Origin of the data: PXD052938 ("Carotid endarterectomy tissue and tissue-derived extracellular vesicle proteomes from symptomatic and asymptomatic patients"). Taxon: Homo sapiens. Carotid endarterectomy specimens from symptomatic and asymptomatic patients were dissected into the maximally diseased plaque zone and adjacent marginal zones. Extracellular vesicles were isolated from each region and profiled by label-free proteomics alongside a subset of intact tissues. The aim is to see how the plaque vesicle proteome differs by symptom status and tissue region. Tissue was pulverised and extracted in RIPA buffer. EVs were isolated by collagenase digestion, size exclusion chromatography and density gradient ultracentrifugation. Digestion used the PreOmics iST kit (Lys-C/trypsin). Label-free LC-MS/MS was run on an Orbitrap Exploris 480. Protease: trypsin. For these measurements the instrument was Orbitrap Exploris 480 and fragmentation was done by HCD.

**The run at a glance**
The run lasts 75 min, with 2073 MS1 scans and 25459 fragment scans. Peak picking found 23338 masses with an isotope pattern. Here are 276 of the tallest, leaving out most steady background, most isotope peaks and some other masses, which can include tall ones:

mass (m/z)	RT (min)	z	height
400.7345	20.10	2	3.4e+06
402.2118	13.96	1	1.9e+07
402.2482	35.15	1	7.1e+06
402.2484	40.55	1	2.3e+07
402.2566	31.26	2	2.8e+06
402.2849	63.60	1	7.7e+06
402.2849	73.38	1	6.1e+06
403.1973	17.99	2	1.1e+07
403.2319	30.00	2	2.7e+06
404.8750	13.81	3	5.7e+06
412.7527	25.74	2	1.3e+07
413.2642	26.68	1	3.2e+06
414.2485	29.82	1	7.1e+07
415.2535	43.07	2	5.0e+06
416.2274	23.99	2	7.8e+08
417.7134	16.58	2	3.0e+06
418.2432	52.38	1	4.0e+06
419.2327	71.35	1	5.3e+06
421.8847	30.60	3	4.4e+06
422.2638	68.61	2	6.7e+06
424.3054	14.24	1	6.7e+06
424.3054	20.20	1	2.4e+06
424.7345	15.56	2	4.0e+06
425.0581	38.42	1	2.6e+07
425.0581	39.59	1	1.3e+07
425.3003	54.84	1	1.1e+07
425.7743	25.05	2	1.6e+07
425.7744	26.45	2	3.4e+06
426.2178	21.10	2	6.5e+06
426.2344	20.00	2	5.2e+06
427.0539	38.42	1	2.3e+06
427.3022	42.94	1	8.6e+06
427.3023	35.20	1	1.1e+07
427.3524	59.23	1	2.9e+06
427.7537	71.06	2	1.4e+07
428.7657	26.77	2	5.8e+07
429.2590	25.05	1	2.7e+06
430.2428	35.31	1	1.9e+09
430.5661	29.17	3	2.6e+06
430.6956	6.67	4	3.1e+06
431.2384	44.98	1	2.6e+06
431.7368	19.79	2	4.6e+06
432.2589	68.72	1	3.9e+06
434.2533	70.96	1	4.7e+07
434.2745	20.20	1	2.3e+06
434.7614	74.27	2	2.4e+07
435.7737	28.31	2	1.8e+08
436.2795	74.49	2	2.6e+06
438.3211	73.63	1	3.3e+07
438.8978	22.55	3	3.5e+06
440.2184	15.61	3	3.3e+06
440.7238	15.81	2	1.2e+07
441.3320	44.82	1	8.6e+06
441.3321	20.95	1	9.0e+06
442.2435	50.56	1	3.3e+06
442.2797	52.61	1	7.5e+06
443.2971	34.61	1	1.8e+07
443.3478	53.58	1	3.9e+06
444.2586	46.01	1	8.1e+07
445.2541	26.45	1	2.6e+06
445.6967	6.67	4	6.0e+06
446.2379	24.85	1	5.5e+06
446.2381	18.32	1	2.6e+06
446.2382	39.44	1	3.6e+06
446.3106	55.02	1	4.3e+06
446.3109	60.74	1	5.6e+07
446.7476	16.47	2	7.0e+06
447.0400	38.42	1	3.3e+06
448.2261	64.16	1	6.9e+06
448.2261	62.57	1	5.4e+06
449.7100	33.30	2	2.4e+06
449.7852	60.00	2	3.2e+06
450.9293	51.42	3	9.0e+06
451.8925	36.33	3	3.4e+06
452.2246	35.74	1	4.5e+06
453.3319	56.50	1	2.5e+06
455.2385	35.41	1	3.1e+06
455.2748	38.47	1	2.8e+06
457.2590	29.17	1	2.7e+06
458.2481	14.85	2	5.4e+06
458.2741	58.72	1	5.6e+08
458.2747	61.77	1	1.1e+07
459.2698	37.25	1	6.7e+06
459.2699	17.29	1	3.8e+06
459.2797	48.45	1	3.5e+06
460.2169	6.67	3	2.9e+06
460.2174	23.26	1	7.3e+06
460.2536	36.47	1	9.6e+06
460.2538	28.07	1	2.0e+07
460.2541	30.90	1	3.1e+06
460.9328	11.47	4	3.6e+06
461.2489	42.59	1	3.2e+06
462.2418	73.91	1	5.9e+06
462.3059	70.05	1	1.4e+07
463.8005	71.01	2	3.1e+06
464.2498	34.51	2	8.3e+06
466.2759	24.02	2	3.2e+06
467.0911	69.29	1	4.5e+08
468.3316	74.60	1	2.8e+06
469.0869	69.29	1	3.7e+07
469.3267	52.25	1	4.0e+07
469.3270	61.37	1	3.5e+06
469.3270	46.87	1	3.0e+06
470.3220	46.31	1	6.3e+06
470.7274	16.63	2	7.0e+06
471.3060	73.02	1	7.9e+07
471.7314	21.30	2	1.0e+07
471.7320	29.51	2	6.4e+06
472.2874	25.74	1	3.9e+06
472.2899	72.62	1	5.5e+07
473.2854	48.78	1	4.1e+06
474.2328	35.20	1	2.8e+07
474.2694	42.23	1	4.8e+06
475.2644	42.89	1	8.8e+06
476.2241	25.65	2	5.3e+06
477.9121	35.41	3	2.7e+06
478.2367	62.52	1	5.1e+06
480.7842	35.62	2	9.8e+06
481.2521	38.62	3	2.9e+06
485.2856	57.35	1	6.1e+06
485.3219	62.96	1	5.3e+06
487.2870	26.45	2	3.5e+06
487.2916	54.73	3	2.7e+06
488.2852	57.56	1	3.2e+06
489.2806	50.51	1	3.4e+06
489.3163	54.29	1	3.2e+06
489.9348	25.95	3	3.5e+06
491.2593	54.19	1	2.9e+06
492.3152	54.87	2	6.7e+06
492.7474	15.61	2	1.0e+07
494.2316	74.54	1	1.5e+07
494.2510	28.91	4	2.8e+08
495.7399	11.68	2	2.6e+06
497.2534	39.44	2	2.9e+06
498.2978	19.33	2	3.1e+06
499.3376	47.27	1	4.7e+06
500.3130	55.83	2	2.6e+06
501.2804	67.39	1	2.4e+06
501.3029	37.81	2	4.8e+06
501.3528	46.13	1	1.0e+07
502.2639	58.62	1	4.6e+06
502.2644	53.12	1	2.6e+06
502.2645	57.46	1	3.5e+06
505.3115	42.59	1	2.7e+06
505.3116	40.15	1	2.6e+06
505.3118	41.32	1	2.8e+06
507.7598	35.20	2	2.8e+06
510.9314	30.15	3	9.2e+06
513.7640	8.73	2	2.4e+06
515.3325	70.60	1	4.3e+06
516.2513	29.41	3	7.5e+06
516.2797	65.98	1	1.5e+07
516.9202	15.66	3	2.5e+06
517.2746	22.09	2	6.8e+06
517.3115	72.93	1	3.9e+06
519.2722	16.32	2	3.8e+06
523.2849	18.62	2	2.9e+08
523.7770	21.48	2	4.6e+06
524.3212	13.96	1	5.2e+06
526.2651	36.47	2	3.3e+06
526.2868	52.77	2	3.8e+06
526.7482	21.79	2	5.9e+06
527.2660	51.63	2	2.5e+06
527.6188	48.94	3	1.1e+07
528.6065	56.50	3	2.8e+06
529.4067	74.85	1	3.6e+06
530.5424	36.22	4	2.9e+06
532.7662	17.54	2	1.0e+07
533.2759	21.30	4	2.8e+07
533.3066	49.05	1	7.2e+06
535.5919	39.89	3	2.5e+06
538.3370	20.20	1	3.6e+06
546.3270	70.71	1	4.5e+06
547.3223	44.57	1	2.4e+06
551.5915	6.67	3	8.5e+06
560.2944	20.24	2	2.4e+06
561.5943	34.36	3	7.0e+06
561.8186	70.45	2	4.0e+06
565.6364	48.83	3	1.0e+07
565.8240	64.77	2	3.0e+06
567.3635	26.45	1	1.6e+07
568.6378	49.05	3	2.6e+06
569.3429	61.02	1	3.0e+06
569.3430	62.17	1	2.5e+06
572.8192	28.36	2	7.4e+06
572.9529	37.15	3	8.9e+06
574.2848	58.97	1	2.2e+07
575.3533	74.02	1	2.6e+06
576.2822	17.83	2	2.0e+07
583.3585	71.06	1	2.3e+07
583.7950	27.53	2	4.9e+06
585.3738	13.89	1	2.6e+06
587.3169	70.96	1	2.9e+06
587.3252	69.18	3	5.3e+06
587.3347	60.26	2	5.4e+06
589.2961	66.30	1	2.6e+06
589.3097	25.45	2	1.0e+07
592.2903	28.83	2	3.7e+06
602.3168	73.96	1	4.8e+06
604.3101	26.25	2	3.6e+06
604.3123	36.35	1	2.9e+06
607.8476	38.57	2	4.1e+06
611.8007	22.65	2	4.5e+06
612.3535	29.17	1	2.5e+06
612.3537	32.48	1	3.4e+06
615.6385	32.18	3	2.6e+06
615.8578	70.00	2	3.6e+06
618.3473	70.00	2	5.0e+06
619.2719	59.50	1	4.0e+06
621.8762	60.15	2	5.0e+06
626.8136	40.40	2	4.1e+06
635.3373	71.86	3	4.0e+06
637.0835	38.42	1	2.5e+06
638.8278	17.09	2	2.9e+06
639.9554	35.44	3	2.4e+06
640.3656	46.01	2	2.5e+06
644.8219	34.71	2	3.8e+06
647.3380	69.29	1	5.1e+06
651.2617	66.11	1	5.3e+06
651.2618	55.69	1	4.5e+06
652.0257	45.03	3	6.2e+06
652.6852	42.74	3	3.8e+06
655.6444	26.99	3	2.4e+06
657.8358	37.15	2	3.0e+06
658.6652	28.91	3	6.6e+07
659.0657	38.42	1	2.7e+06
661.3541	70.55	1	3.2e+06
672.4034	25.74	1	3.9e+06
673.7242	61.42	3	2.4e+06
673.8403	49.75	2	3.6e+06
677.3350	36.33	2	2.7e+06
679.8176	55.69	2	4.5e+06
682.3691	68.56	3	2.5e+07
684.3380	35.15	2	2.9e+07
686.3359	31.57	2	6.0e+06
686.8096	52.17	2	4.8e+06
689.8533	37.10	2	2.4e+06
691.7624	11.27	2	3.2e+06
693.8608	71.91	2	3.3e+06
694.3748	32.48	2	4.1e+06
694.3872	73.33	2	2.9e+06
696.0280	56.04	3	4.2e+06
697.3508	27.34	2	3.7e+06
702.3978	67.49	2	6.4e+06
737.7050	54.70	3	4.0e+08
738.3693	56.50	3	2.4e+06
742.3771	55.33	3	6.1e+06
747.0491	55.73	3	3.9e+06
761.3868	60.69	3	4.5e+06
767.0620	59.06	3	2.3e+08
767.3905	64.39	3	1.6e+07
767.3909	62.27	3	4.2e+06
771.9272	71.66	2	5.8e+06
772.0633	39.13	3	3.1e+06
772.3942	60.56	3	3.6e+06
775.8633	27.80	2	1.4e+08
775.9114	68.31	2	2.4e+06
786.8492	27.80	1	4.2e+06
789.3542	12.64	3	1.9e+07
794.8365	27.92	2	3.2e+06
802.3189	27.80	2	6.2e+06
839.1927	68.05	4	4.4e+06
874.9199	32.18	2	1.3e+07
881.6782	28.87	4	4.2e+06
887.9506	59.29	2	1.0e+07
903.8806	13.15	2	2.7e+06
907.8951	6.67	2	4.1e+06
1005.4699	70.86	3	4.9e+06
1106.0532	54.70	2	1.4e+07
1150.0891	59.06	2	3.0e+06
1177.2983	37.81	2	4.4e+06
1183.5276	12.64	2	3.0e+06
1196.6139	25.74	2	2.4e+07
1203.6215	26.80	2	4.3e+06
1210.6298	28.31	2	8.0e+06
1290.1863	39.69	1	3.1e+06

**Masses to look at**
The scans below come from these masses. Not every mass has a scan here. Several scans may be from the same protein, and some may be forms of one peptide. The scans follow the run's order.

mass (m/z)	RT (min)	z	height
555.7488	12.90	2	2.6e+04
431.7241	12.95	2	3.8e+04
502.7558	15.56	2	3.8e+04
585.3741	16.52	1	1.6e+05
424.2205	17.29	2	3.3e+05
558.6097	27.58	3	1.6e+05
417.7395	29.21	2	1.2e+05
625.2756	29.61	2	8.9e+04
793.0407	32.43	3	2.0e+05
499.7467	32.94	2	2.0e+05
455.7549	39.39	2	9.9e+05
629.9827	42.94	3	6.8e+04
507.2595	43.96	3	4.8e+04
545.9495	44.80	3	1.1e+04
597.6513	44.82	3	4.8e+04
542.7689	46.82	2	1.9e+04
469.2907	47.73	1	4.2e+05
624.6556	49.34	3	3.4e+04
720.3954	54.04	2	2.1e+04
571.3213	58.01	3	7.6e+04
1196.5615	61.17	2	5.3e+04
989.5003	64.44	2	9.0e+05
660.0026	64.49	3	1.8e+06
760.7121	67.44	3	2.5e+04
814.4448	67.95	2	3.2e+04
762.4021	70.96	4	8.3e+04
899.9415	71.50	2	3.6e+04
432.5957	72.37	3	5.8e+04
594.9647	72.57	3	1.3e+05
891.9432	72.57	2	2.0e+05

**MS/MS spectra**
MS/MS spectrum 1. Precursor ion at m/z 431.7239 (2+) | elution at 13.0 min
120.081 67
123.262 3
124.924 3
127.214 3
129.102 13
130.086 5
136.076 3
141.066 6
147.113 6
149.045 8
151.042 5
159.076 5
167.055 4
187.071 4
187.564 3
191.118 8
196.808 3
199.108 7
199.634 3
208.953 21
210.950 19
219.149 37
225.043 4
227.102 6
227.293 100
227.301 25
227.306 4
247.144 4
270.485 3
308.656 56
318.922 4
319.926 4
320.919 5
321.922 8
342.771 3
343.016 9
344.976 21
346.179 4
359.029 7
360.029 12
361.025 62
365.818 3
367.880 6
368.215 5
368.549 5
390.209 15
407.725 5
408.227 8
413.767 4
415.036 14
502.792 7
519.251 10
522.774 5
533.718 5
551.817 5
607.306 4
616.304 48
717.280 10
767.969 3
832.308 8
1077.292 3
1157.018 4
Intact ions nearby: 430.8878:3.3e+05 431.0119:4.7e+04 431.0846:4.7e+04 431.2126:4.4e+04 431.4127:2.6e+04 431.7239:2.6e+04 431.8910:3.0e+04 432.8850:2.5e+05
Match: KTNEWGK, doubtful, 30%
Protein: Collagen alpha-2(I) chain (COL1A2, P08123), if the peptide is right
Peak assignments: y3 390.209 | y1-H2O 129.102 | y4 519.251 | y1 147.113 | y1-NH3 130.086

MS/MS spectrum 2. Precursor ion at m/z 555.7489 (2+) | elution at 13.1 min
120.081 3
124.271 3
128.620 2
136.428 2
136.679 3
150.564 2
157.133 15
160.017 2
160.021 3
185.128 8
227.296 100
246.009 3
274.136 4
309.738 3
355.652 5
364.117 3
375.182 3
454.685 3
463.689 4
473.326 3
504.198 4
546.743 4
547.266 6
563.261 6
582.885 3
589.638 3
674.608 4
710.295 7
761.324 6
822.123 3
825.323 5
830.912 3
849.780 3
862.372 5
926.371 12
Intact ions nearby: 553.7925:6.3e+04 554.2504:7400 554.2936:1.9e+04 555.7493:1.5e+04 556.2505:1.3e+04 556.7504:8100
Match: ALTDM[Dioxidation]PQM[Oxidation]R, leaning, 75%; else ALTDM[Dioxidation]P[Oxidation]QMR, doubtful, 15%
Protein: Fibrinogen alpha chain (FGA, P02671)
Peak assignments (first sequence): a2 157.133 | y7 926.371 | b2 185.128 | y5 710.295 | y6-CH4SO 761.324 | y4 547.266 | y6 825.323 | y7-CH4SO 862.372 | y5²⁺ 355.652 | y7²⁺ 463.689 | p-H2O²⁺ 546.743 | y4²⁺ 274.136 | y7-H2O²⁺ 454.685

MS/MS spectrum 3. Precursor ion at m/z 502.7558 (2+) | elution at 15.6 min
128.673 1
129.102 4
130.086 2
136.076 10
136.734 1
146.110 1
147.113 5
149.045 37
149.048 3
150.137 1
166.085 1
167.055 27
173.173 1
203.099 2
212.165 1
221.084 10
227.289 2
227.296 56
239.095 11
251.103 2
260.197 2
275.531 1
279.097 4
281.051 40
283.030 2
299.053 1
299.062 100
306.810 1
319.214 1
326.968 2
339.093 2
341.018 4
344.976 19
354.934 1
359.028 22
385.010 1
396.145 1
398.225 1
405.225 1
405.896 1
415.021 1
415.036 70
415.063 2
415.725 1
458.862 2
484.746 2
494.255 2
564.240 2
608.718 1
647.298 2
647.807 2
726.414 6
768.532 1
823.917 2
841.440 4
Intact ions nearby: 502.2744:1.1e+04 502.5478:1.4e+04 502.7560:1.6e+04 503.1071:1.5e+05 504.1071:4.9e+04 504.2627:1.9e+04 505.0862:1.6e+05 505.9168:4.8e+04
Match: YDVEHTIK, tentative, 55%
Protein: Annexin A6 (ANXA6, P08133), if the peptide is right
Peak assignments: imm(Y) 136.076 | y6 726.414 | y1 147.113 | y7 841.440 | y1-H2O 129.102 | b2 279.097 | a2 251.103 | y2 260.197 | y1-NH3 130.086

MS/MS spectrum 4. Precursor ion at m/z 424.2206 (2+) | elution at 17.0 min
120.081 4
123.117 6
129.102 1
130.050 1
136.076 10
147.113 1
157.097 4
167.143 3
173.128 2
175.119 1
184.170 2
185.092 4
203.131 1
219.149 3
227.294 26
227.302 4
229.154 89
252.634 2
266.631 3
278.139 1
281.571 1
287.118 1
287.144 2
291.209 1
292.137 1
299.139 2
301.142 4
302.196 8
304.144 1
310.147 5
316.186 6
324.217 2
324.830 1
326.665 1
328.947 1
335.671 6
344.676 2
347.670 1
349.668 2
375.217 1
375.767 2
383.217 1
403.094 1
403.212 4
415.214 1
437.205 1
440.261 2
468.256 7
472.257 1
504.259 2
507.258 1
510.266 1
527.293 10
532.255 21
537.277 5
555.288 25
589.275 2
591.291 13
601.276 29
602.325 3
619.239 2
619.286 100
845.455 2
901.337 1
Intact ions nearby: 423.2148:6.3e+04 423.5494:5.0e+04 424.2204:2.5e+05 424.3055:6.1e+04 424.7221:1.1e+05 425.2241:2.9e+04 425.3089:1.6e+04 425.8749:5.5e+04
Match: RM[Oxidation]VESPL, fairly confident, 90%
Protein: Urea transporter 1 (SLC14A1, Q13336)
Peak assignments: b5 619.286 | y2 229.154 | b5-H2O 601.276 | b5-CH4SO 555.288 | b4 532.255 | a5 591.291 | b4-CH4SO 468.256 | y3 316.186 | b5²⁺ 310.147 | b5-H2O²⁺ 301.142 | b3 403.212 | int. SP 185.092 | int. SP-CO 157.097 | b4²⁺ 266.631 | a4 504.259 | b6-H2O²⁺ 349.668 | a3 375.217 | b2 304.144 | b2-NH3 287.118 | p-H2O²⁺ 415.214

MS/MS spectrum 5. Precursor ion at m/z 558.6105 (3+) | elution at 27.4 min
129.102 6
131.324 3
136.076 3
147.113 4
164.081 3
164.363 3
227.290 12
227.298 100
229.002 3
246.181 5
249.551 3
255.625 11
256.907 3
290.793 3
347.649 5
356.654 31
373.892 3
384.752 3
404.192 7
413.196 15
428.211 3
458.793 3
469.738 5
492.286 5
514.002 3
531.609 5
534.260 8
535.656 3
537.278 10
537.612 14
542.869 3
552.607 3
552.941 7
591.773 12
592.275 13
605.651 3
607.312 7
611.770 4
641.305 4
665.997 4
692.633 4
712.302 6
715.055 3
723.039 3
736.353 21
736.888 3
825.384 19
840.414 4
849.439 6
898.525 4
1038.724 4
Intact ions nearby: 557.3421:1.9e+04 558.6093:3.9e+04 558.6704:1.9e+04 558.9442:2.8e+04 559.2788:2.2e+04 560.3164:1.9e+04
Match: HTRDSDIIEDVM[Oxidation]VK, confident, 99%
Protein: Endonuclease domain-containing 1 protein (ENDOD1, O94919)
Peak assignments: b6²⁺ 356.654 | y6 736.353 | b7 825.384 | b7²⁺ 413.196 | p-CH4SO³⁺+i 537.612 | b10²⁺+i 592.275 | b10²⁺ 591.773 | b4²⁺ 255.625 | p-CH4SO³⁺ 537.278 | b9²⁺ 534.260 | y5 607.312 | b7-H2O²⁺ 404.192 | b6 712.302 | y1-H2O 129.102 | y7 849.439 | b6-H2O²⁺ 347.649 | y4 492.286 | y2 246.181 | b8²⁺ 469.738 | b11²⁺ 641.305 | y1 147.113 | y8-CH4SO 898.525 | p-H2O³⁺ 552.607

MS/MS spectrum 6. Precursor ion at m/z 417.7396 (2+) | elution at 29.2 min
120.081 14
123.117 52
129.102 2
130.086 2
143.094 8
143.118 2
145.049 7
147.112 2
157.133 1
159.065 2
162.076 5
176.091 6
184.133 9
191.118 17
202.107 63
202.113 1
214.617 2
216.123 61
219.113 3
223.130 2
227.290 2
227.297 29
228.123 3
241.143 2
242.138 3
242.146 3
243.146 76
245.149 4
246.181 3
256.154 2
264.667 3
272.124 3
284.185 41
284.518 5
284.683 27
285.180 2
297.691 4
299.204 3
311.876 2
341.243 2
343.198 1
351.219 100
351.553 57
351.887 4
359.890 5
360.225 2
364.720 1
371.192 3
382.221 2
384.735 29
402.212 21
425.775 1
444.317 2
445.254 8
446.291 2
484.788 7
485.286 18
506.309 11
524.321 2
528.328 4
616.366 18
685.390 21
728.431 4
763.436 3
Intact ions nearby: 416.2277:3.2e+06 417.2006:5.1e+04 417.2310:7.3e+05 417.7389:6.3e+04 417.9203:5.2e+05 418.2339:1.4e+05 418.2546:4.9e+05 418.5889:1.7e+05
Match: AFGDVVVK, fairly confident, 90%
Protein: Receptor-type tyrosine-protein phosphatase C (PTPRC, P08575)
Peak assignments: y6 616.366 | a2 191.118 | imm(F) 120.081 | y2 246.181 | y7 763.436 | b2 219.113 | y1 147.112 | y1-H2O 129.102 | y7²⁺ 382.221 | y4 444.317 | y1-NH3 130.086

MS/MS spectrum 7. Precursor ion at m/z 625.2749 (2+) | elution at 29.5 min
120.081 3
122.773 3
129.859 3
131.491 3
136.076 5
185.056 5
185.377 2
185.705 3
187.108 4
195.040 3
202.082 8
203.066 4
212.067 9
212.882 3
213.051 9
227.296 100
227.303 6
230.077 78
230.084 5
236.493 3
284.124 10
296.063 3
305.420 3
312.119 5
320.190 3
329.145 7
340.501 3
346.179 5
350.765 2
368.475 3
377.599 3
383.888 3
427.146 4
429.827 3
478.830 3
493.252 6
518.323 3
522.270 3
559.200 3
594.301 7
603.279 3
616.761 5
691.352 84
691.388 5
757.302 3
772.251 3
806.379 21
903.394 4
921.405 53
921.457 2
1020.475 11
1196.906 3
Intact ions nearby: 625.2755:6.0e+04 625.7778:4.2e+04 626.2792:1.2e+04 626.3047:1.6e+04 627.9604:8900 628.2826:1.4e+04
Match: DNVDDPTGNFR, confident, 99%
Protein: Vesicular integral-membrane protein VIP36 (LMAN2, Q12907)
Peak assignments: y6 691.352 | b2 230.077 | y8 921.405 | y7 806.379 | y9 1020.475 | b2-NH3 213.051 | b2-H2O 212.067 | a2 202.082 | y5 594.301 | b3 329.145 | y4 493.252 | b3-NH3 312.119 | y6²⁺ 346.179 | p-NH3²⁺ 616.761 | y8-H2O 903.394 | b4-NH3 427.146 | b5 559.200 | imm(F) 120.081 | b7 757.302

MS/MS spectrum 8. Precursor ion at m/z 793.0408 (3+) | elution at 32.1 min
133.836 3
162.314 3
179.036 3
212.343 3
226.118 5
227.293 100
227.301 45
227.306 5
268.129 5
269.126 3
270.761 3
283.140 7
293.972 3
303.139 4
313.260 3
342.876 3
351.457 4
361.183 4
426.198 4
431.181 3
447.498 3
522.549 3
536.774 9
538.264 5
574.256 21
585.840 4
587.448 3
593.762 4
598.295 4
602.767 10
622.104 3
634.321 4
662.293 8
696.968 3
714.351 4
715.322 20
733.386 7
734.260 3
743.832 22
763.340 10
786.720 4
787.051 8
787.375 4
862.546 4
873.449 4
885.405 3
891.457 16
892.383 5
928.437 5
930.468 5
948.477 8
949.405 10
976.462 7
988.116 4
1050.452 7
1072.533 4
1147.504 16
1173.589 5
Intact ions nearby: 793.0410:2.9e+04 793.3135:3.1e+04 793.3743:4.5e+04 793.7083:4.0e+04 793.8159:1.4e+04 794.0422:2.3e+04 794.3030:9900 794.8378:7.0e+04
Match: TGPP[Oxidation]GPP[Oxidation]GVVGPQGPTGETGPM[Oxidation]GER, tentative, 55%; else TGPP[Oxidation]GPP[Oxidation]GVVGPQGPTGETGP[Oxidation]MGER, doubtful, 10%
Protein: Collagen alpha-1(V) chain (COL5A1, P20908), if the peptide is right
Peak assignments (first sequence): y15²⁺ 743.832 | y11²⁺ 574.256 | y14²⁺ 715.322 | y11 1147.504 | b10 891.457 | y7 763.340 | y12²⁺ 602.767 | y9 949.405 | b11 948.477 | y6 662.293 | y10 1050.452 | int. GPQ 283.140 | y20²⁺ 976.462 | int. PQ 226.118 | int. GPP[Oxidation] 268.129 | b13 1173.589 | int. PQGPTG 538.264 | y8 892.383 | b11-H2O 930.468 | b10-H2O 873.449 | b5 426.198 | y12-H2O²⁺ 593.762 | y5²⁺ 303.139 | y3 361.183 | y6-CH4SO 598.295 | y9-CH4SO 885.405

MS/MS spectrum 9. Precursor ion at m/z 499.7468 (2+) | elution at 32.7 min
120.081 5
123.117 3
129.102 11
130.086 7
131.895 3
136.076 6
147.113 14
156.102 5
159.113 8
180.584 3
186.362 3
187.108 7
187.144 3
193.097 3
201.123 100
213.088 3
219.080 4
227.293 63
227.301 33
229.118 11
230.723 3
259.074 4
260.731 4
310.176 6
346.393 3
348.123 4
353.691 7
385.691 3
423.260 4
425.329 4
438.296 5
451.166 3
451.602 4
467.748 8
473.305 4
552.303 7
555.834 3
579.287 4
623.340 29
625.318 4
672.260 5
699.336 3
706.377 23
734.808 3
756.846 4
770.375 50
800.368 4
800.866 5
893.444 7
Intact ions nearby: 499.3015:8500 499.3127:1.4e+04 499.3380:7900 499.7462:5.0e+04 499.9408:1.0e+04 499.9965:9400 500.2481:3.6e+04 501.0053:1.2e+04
Match: DIM[Oxidation]AEIYK, confident, 99%
Protein: Cathepsin B (CTSB, P07858)
Peak assignments: a2 201.123 | y6 770.375 | y5 623.340 | y6-CH4SO 706.377 | y1 147.113 | b2 229.118 | y1-H2O 129.102 | p-CH4SO²⁺ 467.748 | y6-CH4SO²⁺ 353.691 | y1-NH3 130.086 | y4 552.303 | y2 310.176 | imm(Y) 136.076 | y3 423.260 | int. M[Oxidation]A 219.080 | b6-CH4SO 625.318 | int. M[Oxidation]AE 348.123 | y6²⁺ 385.691

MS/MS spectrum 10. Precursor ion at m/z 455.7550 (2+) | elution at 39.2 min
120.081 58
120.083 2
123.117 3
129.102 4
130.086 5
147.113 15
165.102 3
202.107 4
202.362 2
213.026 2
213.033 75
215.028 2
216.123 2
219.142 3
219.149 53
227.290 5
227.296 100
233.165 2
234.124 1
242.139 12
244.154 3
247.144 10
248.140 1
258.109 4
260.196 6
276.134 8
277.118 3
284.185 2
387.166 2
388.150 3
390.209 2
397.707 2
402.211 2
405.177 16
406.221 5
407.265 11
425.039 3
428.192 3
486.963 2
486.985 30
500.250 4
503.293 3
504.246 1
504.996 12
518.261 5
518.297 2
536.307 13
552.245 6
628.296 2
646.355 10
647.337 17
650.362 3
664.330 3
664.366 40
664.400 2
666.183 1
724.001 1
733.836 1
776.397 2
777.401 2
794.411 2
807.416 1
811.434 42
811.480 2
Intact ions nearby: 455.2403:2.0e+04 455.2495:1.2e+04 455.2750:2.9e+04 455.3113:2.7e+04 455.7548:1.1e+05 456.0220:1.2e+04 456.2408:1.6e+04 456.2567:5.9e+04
Match: VFQEFIK, confident, 99%
Protein: Annexin A6 (ANXA6, P08133)
Peak assignments: imm(F) 120.081 | a2 219.149 | y6 811.434 | y5 664.366 | y5-NH3 647.337 | int. FQE 405.177 | y1 147.113 | y4 536.307 | y3 407.265 | b2 247.144 | y5-H2O 646.355 | int. FQ 276.134 | int. FQEF 552.245 | y2 260.196 | y1-NH3 130.086 | y6²⁺ 406.221 | int. QEFI 518.261 | int. QE 258.109 | y1-H2O 129.102 | int. EF 277.118 | int. FQE-H2O 387.166 | y6-NH3²⁺ 397.707 | y4-H2O 518.297 | y6-NH3 794.411 | b4 504.246 | int. FQ-CO 248.140

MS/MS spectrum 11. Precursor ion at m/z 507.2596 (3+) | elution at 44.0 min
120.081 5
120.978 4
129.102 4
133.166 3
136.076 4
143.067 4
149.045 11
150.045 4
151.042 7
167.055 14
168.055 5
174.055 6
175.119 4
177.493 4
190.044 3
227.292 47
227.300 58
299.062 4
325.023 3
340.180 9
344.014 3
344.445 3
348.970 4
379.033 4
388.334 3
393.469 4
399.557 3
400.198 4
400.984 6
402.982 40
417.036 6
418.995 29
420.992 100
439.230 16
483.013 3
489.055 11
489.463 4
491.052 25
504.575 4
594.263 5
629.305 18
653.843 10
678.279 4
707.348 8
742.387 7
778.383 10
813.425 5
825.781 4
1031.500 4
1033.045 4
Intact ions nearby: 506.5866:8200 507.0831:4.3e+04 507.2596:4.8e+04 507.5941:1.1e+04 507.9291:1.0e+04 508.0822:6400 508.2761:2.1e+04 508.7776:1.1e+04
Match: NLHGDGIALW[Trp->Kynurenin]YTR, tentative, 40%
Protein: Vesicular integral-membrane protein VIP36 (LMAN2, Q12907), if the peptide is right
Peak assignments: y4 629.305 | y3 439.230 | b8 778.383 | b7 707.348 | y5 742.387 | y6 813.425 | b6 594.263 | imm(Y) 136.076 | y1 175.119

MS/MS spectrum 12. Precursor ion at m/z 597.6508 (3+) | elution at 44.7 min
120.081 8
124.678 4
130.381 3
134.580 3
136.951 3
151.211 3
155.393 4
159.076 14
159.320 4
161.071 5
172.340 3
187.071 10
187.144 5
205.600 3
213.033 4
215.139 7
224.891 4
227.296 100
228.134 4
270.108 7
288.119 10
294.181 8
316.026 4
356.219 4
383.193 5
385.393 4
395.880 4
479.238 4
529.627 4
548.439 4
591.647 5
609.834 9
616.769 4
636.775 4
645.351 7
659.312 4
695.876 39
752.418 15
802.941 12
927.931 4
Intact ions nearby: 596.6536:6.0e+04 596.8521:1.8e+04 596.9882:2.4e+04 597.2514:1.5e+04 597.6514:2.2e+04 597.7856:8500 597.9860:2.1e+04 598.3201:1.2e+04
Match: DATLTALDRGQQQVFK, fairly confident, 90%
Protein: Trifunctional enzyme subunit alpha, mitochondrial (HADHA, P40939)
Peak assignments: y12²⁺ 695.876 | y13²⁺ 752.418 | a2 159.076 | y14²⁺ 802.941 | b2 187.071 | b3 288.119 | y10²⁺ 609.834 | y2 294.181 | imm(F) 120.081 | y11²⁺ 645.351 | int. TL 215.139 | b3-H2O 270.108 | p-H2O³⁺ 591.647 | b4-H2O 383.193 | int. TL-CO 187.144 | int. QV 228.134

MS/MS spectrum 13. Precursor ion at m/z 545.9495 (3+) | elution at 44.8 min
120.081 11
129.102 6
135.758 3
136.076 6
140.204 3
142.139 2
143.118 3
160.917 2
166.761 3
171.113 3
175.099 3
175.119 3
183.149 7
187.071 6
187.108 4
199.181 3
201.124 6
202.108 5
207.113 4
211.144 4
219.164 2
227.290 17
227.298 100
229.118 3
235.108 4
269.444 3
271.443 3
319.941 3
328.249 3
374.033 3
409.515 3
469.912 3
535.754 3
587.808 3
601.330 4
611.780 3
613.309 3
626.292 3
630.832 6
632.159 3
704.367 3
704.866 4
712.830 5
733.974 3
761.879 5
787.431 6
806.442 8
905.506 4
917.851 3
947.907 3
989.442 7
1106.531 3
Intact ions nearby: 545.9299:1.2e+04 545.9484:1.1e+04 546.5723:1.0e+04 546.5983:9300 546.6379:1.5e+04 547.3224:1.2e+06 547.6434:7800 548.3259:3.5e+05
Match: none found

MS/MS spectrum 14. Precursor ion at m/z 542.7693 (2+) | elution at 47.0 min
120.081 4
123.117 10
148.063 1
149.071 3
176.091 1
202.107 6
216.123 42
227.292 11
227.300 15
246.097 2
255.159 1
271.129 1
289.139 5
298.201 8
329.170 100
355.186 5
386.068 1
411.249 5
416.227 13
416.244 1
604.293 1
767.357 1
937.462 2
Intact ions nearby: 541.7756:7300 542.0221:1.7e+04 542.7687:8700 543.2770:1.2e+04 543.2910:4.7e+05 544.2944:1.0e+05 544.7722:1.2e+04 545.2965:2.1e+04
Match: FGIYDIDNK, fairly confident, 90%
Protein: Copine-1 (CPNE1, Q99829)
Peak assignments: imm(F) 120.081 | y8 937.462 | y6 767.357 | y5 604.293

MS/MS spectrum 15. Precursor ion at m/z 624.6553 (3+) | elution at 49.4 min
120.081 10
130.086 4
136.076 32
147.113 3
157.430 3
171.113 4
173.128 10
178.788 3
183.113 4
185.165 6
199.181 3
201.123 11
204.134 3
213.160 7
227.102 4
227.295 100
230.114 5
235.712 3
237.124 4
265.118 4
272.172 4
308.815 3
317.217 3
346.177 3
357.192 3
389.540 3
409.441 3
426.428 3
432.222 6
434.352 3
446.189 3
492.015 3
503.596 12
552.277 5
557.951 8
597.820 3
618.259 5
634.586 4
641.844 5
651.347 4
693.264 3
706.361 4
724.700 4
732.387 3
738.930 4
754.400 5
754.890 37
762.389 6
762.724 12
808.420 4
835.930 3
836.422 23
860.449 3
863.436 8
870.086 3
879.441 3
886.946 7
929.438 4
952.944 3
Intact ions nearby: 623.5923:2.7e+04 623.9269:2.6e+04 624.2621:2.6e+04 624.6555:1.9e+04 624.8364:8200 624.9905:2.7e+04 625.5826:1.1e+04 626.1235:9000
Match: VTYPEEN[Deamidated]RIFYLQAK, leaning, 75%; else VTYPEENRIFYLQ[Deamidated]AK, doubtful, 15%
Protein: Urea transporter 1 (SLC14A1, Q13336)
Peak assignments (first sequence): y12²⁺ 754.890 | imm(Y) 136.076 | y13²⁺ 836.422 | y12³⁺ 503.596 | b2 201.123 | imm(F) 120.081 | a2 173.128 | y13³⁺ 557.951 | y14²⁺ 886.946 | y10²⁺ 641.844 | b9²⁺ 552.277 | b2-H2O 183.113 | y11²⁺ 706.361 | y1-NH3 130.086 | y1 147.113 | b3-H2O 346.177

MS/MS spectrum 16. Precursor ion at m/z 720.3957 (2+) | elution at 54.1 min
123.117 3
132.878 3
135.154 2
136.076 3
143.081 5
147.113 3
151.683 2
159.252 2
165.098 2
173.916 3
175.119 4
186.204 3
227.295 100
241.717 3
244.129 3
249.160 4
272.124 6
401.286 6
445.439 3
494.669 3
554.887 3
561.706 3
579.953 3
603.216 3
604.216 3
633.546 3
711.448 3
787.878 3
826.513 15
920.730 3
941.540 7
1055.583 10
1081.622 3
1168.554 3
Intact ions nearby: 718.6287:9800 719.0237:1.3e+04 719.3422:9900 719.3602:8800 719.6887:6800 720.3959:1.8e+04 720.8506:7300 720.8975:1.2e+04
Match: AAELNDPQSILLR, confident, 99%
Protein: Endoglin (ENG, P17813)
Peak assignments: y7 826.513 | y9 1055.583 | y8 941.540 | y3 401.286 | b3 272.124 | b2 143.081 | y1 175.119 | y6-H2O 711.448 | a3 244.129

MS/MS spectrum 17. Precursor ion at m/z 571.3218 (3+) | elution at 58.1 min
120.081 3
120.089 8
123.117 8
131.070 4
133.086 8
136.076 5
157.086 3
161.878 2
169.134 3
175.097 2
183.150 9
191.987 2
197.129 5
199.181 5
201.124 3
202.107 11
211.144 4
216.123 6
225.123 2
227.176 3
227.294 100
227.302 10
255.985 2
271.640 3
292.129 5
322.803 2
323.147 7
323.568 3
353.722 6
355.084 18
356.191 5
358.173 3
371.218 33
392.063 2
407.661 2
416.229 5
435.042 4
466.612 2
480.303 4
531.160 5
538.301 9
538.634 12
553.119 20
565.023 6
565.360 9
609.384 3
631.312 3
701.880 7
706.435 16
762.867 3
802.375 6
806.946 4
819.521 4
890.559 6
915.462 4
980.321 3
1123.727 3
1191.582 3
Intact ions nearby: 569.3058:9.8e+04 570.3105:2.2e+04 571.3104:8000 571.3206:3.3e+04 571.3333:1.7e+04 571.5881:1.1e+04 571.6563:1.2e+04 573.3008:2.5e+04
Match: unknown

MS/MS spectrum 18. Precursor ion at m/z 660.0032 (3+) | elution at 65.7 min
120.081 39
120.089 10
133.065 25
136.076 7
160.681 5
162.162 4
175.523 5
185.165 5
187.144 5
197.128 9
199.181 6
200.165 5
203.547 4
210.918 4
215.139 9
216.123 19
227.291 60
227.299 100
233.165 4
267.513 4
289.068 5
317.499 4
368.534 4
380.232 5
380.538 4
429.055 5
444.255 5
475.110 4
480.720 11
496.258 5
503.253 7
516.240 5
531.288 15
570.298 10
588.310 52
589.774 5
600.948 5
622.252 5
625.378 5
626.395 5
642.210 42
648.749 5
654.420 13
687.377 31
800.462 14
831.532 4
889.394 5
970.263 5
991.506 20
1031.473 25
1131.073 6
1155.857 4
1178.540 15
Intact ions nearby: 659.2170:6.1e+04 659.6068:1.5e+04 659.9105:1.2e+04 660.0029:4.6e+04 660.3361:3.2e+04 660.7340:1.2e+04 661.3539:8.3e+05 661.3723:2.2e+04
Match: LLEM[Oxidation]EEQAAFLVGSATPR, fairly confident, 90%
Protein: Amine oxidase [copper-containing] 3 (AOC3, Q16853)
Peak assignments: y6 588.310 | imm(F) 120.081 | y7 687.377 | b9 1031.473 | b10 1178.540 | y5 531.288 | y8 800.462 | y6-H2O 570.298 | b4 503.253 | a2 199.181 | y4 444.255 | b7 889.394

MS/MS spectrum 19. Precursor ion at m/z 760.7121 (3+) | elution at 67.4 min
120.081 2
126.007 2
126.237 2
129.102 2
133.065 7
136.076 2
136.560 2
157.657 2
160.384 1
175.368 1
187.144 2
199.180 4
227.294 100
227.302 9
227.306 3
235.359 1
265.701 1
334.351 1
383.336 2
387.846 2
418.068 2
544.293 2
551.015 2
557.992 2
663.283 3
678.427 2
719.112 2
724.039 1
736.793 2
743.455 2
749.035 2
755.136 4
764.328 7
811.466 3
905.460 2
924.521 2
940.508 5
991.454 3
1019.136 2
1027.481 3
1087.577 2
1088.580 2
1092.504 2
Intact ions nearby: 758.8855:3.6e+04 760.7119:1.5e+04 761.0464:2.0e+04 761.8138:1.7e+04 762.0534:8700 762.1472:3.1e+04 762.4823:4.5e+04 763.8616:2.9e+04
Match: LLEDRIAEFTTNLTEEEEK, confident, 99%
Protein: Myosin-9 (MYH9, P35579)
Peak assignments: y6 764.328 | b8 940.508 | a2 199.180 | y17²⁺ 1027.481 | y8 991.454 | b7 811.466 | y5 663.283 | imm(F) 120.081 | y9 1092.504 | y1-H2O 129.102 | b9+i 1088.580 | b9 1087.577 | b9²⁺ 544.293

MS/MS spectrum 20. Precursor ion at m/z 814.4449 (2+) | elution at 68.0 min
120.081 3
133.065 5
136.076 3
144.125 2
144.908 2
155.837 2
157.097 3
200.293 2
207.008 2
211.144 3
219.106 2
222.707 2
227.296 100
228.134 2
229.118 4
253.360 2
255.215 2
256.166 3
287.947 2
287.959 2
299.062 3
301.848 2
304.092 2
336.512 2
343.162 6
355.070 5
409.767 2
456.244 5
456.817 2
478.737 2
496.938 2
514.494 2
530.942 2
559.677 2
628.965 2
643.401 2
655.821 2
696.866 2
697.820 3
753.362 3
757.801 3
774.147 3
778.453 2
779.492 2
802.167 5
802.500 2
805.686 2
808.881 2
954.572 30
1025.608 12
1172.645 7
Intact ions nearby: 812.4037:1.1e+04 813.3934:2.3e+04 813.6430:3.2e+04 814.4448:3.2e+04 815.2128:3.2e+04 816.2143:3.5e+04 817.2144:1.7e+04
Match: DLNLM[Oxidation]APGLTIQAVR, fairly confident, 90%
Protein: Erlin-1 (ERLIN1, O75477)
Peak assignments: y9 954.572 | y10 1025.608 | y11 1172.645 | b3 343.162 | b4 456.244 | b2 229.118 | b7-H2O 753.362

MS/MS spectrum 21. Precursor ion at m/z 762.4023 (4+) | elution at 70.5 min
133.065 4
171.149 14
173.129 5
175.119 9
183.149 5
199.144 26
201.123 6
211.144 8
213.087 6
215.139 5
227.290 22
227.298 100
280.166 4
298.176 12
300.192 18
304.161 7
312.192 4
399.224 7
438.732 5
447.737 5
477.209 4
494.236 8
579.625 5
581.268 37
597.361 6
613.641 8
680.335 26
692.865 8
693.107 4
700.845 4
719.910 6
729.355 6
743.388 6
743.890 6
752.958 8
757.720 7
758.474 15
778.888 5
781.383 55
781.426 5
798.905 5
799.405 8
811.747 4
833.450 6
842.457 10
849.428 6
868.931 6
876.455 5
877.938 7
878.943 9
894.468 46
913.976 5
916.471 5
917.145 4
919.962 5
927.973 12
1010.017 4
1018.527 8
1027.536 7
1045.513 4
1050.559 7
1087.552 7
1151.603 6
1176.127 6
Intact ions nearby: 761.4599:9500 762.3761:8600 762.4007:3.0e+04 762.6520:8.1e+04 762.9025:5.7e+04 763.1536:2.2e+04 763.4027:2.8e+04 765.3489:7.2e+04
Match: VVTPLSPPTNLHLEANPDTGVLTVSW[Trp->Kynurenin]ER, fairly confident, 90%
Protein: Fibronectin (FN1, P02751)
Peak assignments: y6 781.383 | y7 894.468 | y4 581.268 | b2 199.144 | y5 680.335 | b3 300.192 | a2 171.149 | int. VTP 298.176 | b16²⁺ 842.457 | y1 175.119 | y3 494.236 | int. PL 211.144 | b20-H2O²⁺ 1018.527 | b20²⁺ 1027.536 | y9 1050.559 | int. TPLS 399.224 | y2 304.161 | y10 1151.603 | b16-H2O²⁺ 833.450 | b6 597.361 | int. VT 201.123 | int. PD 213.087 | int. LT 215.139 | y7-H2O²⁺ 438.732 | int. VT-CO 173.129 | y7-H2O 876.455 | int. PL-CO 183.149 | y7²⁺ 447.737 | y25³⁺ 916.471 | y3-NH3 477.209 | int. VTP-H2O 280.166 | int. TPL 312.192

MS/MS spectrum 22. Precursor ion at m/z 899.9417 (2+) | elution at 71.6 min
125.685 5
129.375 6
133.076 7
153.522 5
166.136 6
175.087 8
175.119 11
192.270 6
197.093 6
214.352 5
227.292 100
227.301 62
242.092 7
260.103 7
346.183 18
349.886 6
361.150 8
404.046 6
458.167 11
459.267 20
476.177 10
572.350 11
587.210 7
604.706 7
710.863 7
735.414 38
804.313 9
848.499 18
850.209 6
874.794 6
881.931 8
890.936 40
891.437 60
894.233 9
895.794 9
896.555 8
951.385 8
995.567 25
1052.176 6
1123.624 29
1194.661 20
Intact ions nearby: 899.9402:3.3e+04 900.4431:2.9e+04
Match: W[Oxidation]GTDEAQFIYILGNR, leaning, 75%
Protein: Annexin A6 (ANXA6, P08133), if the peptide is right
Peak assignments: p-H2O²⁺+i 891.437 | p-H2O²⁺ 890.936 | y6 735.414 | y9 1123.624 | y8 995.567 | y4 459.267 | y10 1194.661 | y3 346.183 | y7 848.499 | b4-H2O 458.167 | y1 175.119 | y5 572.350 | b4 476.177 | b7 804.313 | a1 175.087 | b3 361.150 | b8 951.385 | y12-H2O²⁺ 710.863 | b2-H2O 242.092 | b5-H2O 587.210 | b2 260.103

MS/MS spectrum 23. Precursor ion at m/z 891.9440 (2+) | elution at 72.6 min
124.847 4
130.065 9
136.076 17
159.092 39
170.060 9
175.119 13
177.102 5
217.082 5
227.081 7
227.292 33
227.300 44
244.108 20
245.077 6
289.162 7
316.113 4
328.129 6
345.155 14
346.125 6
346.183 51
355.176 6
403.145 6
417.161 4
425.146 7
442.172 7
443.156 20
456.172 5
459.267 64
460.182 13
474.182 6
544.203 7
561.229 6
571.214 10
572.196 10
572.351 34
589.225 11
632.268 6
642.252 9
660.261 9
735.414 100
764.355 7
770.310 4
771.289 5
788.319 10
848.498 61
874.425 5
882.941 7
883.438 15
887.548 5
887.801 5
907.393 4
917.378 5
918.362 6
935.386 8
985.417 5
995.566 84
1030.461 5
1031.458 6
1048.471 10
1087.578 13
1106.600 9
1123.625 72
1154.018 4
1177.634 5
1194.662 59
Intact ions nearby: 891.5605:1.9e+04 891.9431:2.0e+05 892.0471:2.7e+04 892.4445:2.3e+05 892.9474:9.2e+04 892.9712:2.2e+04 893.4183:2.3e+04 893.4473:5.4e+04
Match: WGTDEAQFIYILGNR, confident, 99%
Protein: Annexin A6 (ANXA6, P08133)
Peak assignments: y6 735.414 | y8 995.566 | y9 1123.625 | y4 459.267 | y7 848.498 | y10 1194.662 | y3 346.183 | imm(W) 159.092 | y5 572.351 | b2 244.108 | imm(Y) 136.076 | p-NH3²⁺ 883.438 | b3 345.155 | b4 460.182 | y1 175.119 | b5 589.225 | b7 788.319 | b5-H2O 571.214 | b9 1048.471 | b6-H2O 642.252 | b6 660.261 | y9-NH3 1106.600 | b8 935.386 | b4-H2O 442.172 | y2 289.162 | p-H2O²⁺ 882.941 | b8-NH3 918.362 | a5 561.229 | int. TDE 346.125 | a6 632.268 | int. DE 245.077 | int. GTDE 403.145 | b8-H2O 917.378 | int. TD 217.082 | b7-NH3 771.289 | y10-NH3 1177.634 | b9-H2O 1030.461 | b7-H2O 770.310 | int. TDEA 417.161 | a8 907.393 | int. DEA 316.113

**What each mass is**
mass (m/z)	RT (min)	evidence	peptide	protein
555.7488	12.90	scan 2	ALTDM[Dioxidation]PQM[Oxidation]R (site uncertain)	FGA
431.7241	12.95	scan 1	KTNEWGK (only a guess)	COL1A2, if the peptide is right
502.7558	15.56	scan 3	YDVEHTIK (uncertain)	ANXA6, if the peptide is right
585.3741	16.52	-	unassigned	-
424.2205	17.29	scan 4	RM[Oxidation]VESPL	SLC14A1
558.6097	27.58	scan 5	HTRDSDIIEDVM[Oxidation]VK	ENDOD1
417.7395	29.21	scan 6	AFGDVVVK	PTPRC
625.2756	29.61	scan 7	DNVDDPTGNFR	LMAN2
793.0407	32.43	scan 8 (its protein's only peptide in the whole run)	TGPP[Oxidation]GPP[Oxidation]GVVGPQGPTGETGPM[Oxidation]GER (uncertain)	COL5A1, if the peptide is right (rests on one peptide)
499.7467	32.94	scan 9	DIM[Oxidation]AEIYK	CTSB
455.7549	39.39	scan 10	VFQEFIK	ANXA6
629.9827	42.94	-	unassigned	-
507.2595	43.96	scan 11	NLHGDGIALW[Trp->Kynurenin]YTR (only a guess)	LMAN2, if the peptide is right
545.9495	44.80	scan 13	unassigned	-
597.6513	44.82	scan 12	DATLTALDRGQQQVFK	HADHA
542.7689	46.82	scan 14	FGIYDIDNK	CPNE1
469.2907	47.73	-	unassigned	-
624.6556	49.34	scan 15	VTYPEEN[Deamidated]RIFYLQAK (site uncertain)	SLC14A1
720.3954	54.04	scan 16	AAELNDPQSILLR	ENG
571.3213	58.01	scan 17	unassigned	-
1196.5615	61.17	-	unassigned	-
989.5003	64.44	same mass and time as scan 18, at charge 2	LLEM[Oxidation]EEQAAFLVGSATPR	AOC3
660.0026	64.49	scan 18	LLEM[Oxidation]EEQAAFLVGSATPR	AOC3
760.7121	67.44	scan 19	LLEDRIAEFTTNLTEEEEK	MYH9
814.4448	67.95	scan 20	DLNLM[Oxidation]APGLTIQAVR	ERLIN1
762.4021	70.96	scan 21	VVTPLSPPTNLHLEANPDTGVLTVSW[Trp->Kynurenin]ER	FN1
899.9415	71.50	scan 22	W[Oxidation]GTDEAQFIYILGNR (uncertain)	ANXA6, if the peptide is right
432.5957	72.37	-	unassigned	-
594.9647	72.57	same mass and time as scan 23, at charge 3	WGTDEAQFIYILGNR	ANXA6
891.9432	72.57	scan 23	WGTDEAQFIYILGNR	ANXA6

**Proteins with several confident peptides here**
- Scans 4 and 15: 2 peptides of Urea transporter 1 (SLC14A1, Q13336). These scans cover residues 367-381 and 383-389 of its 389 residues.
- Scans 10 and 23: 2 peptides of Annexin A6 (ANXA6, P08133). These scans cover residues 192-206 and 562-568 of its 673 residues. Scans 3 and 22 may belong here too.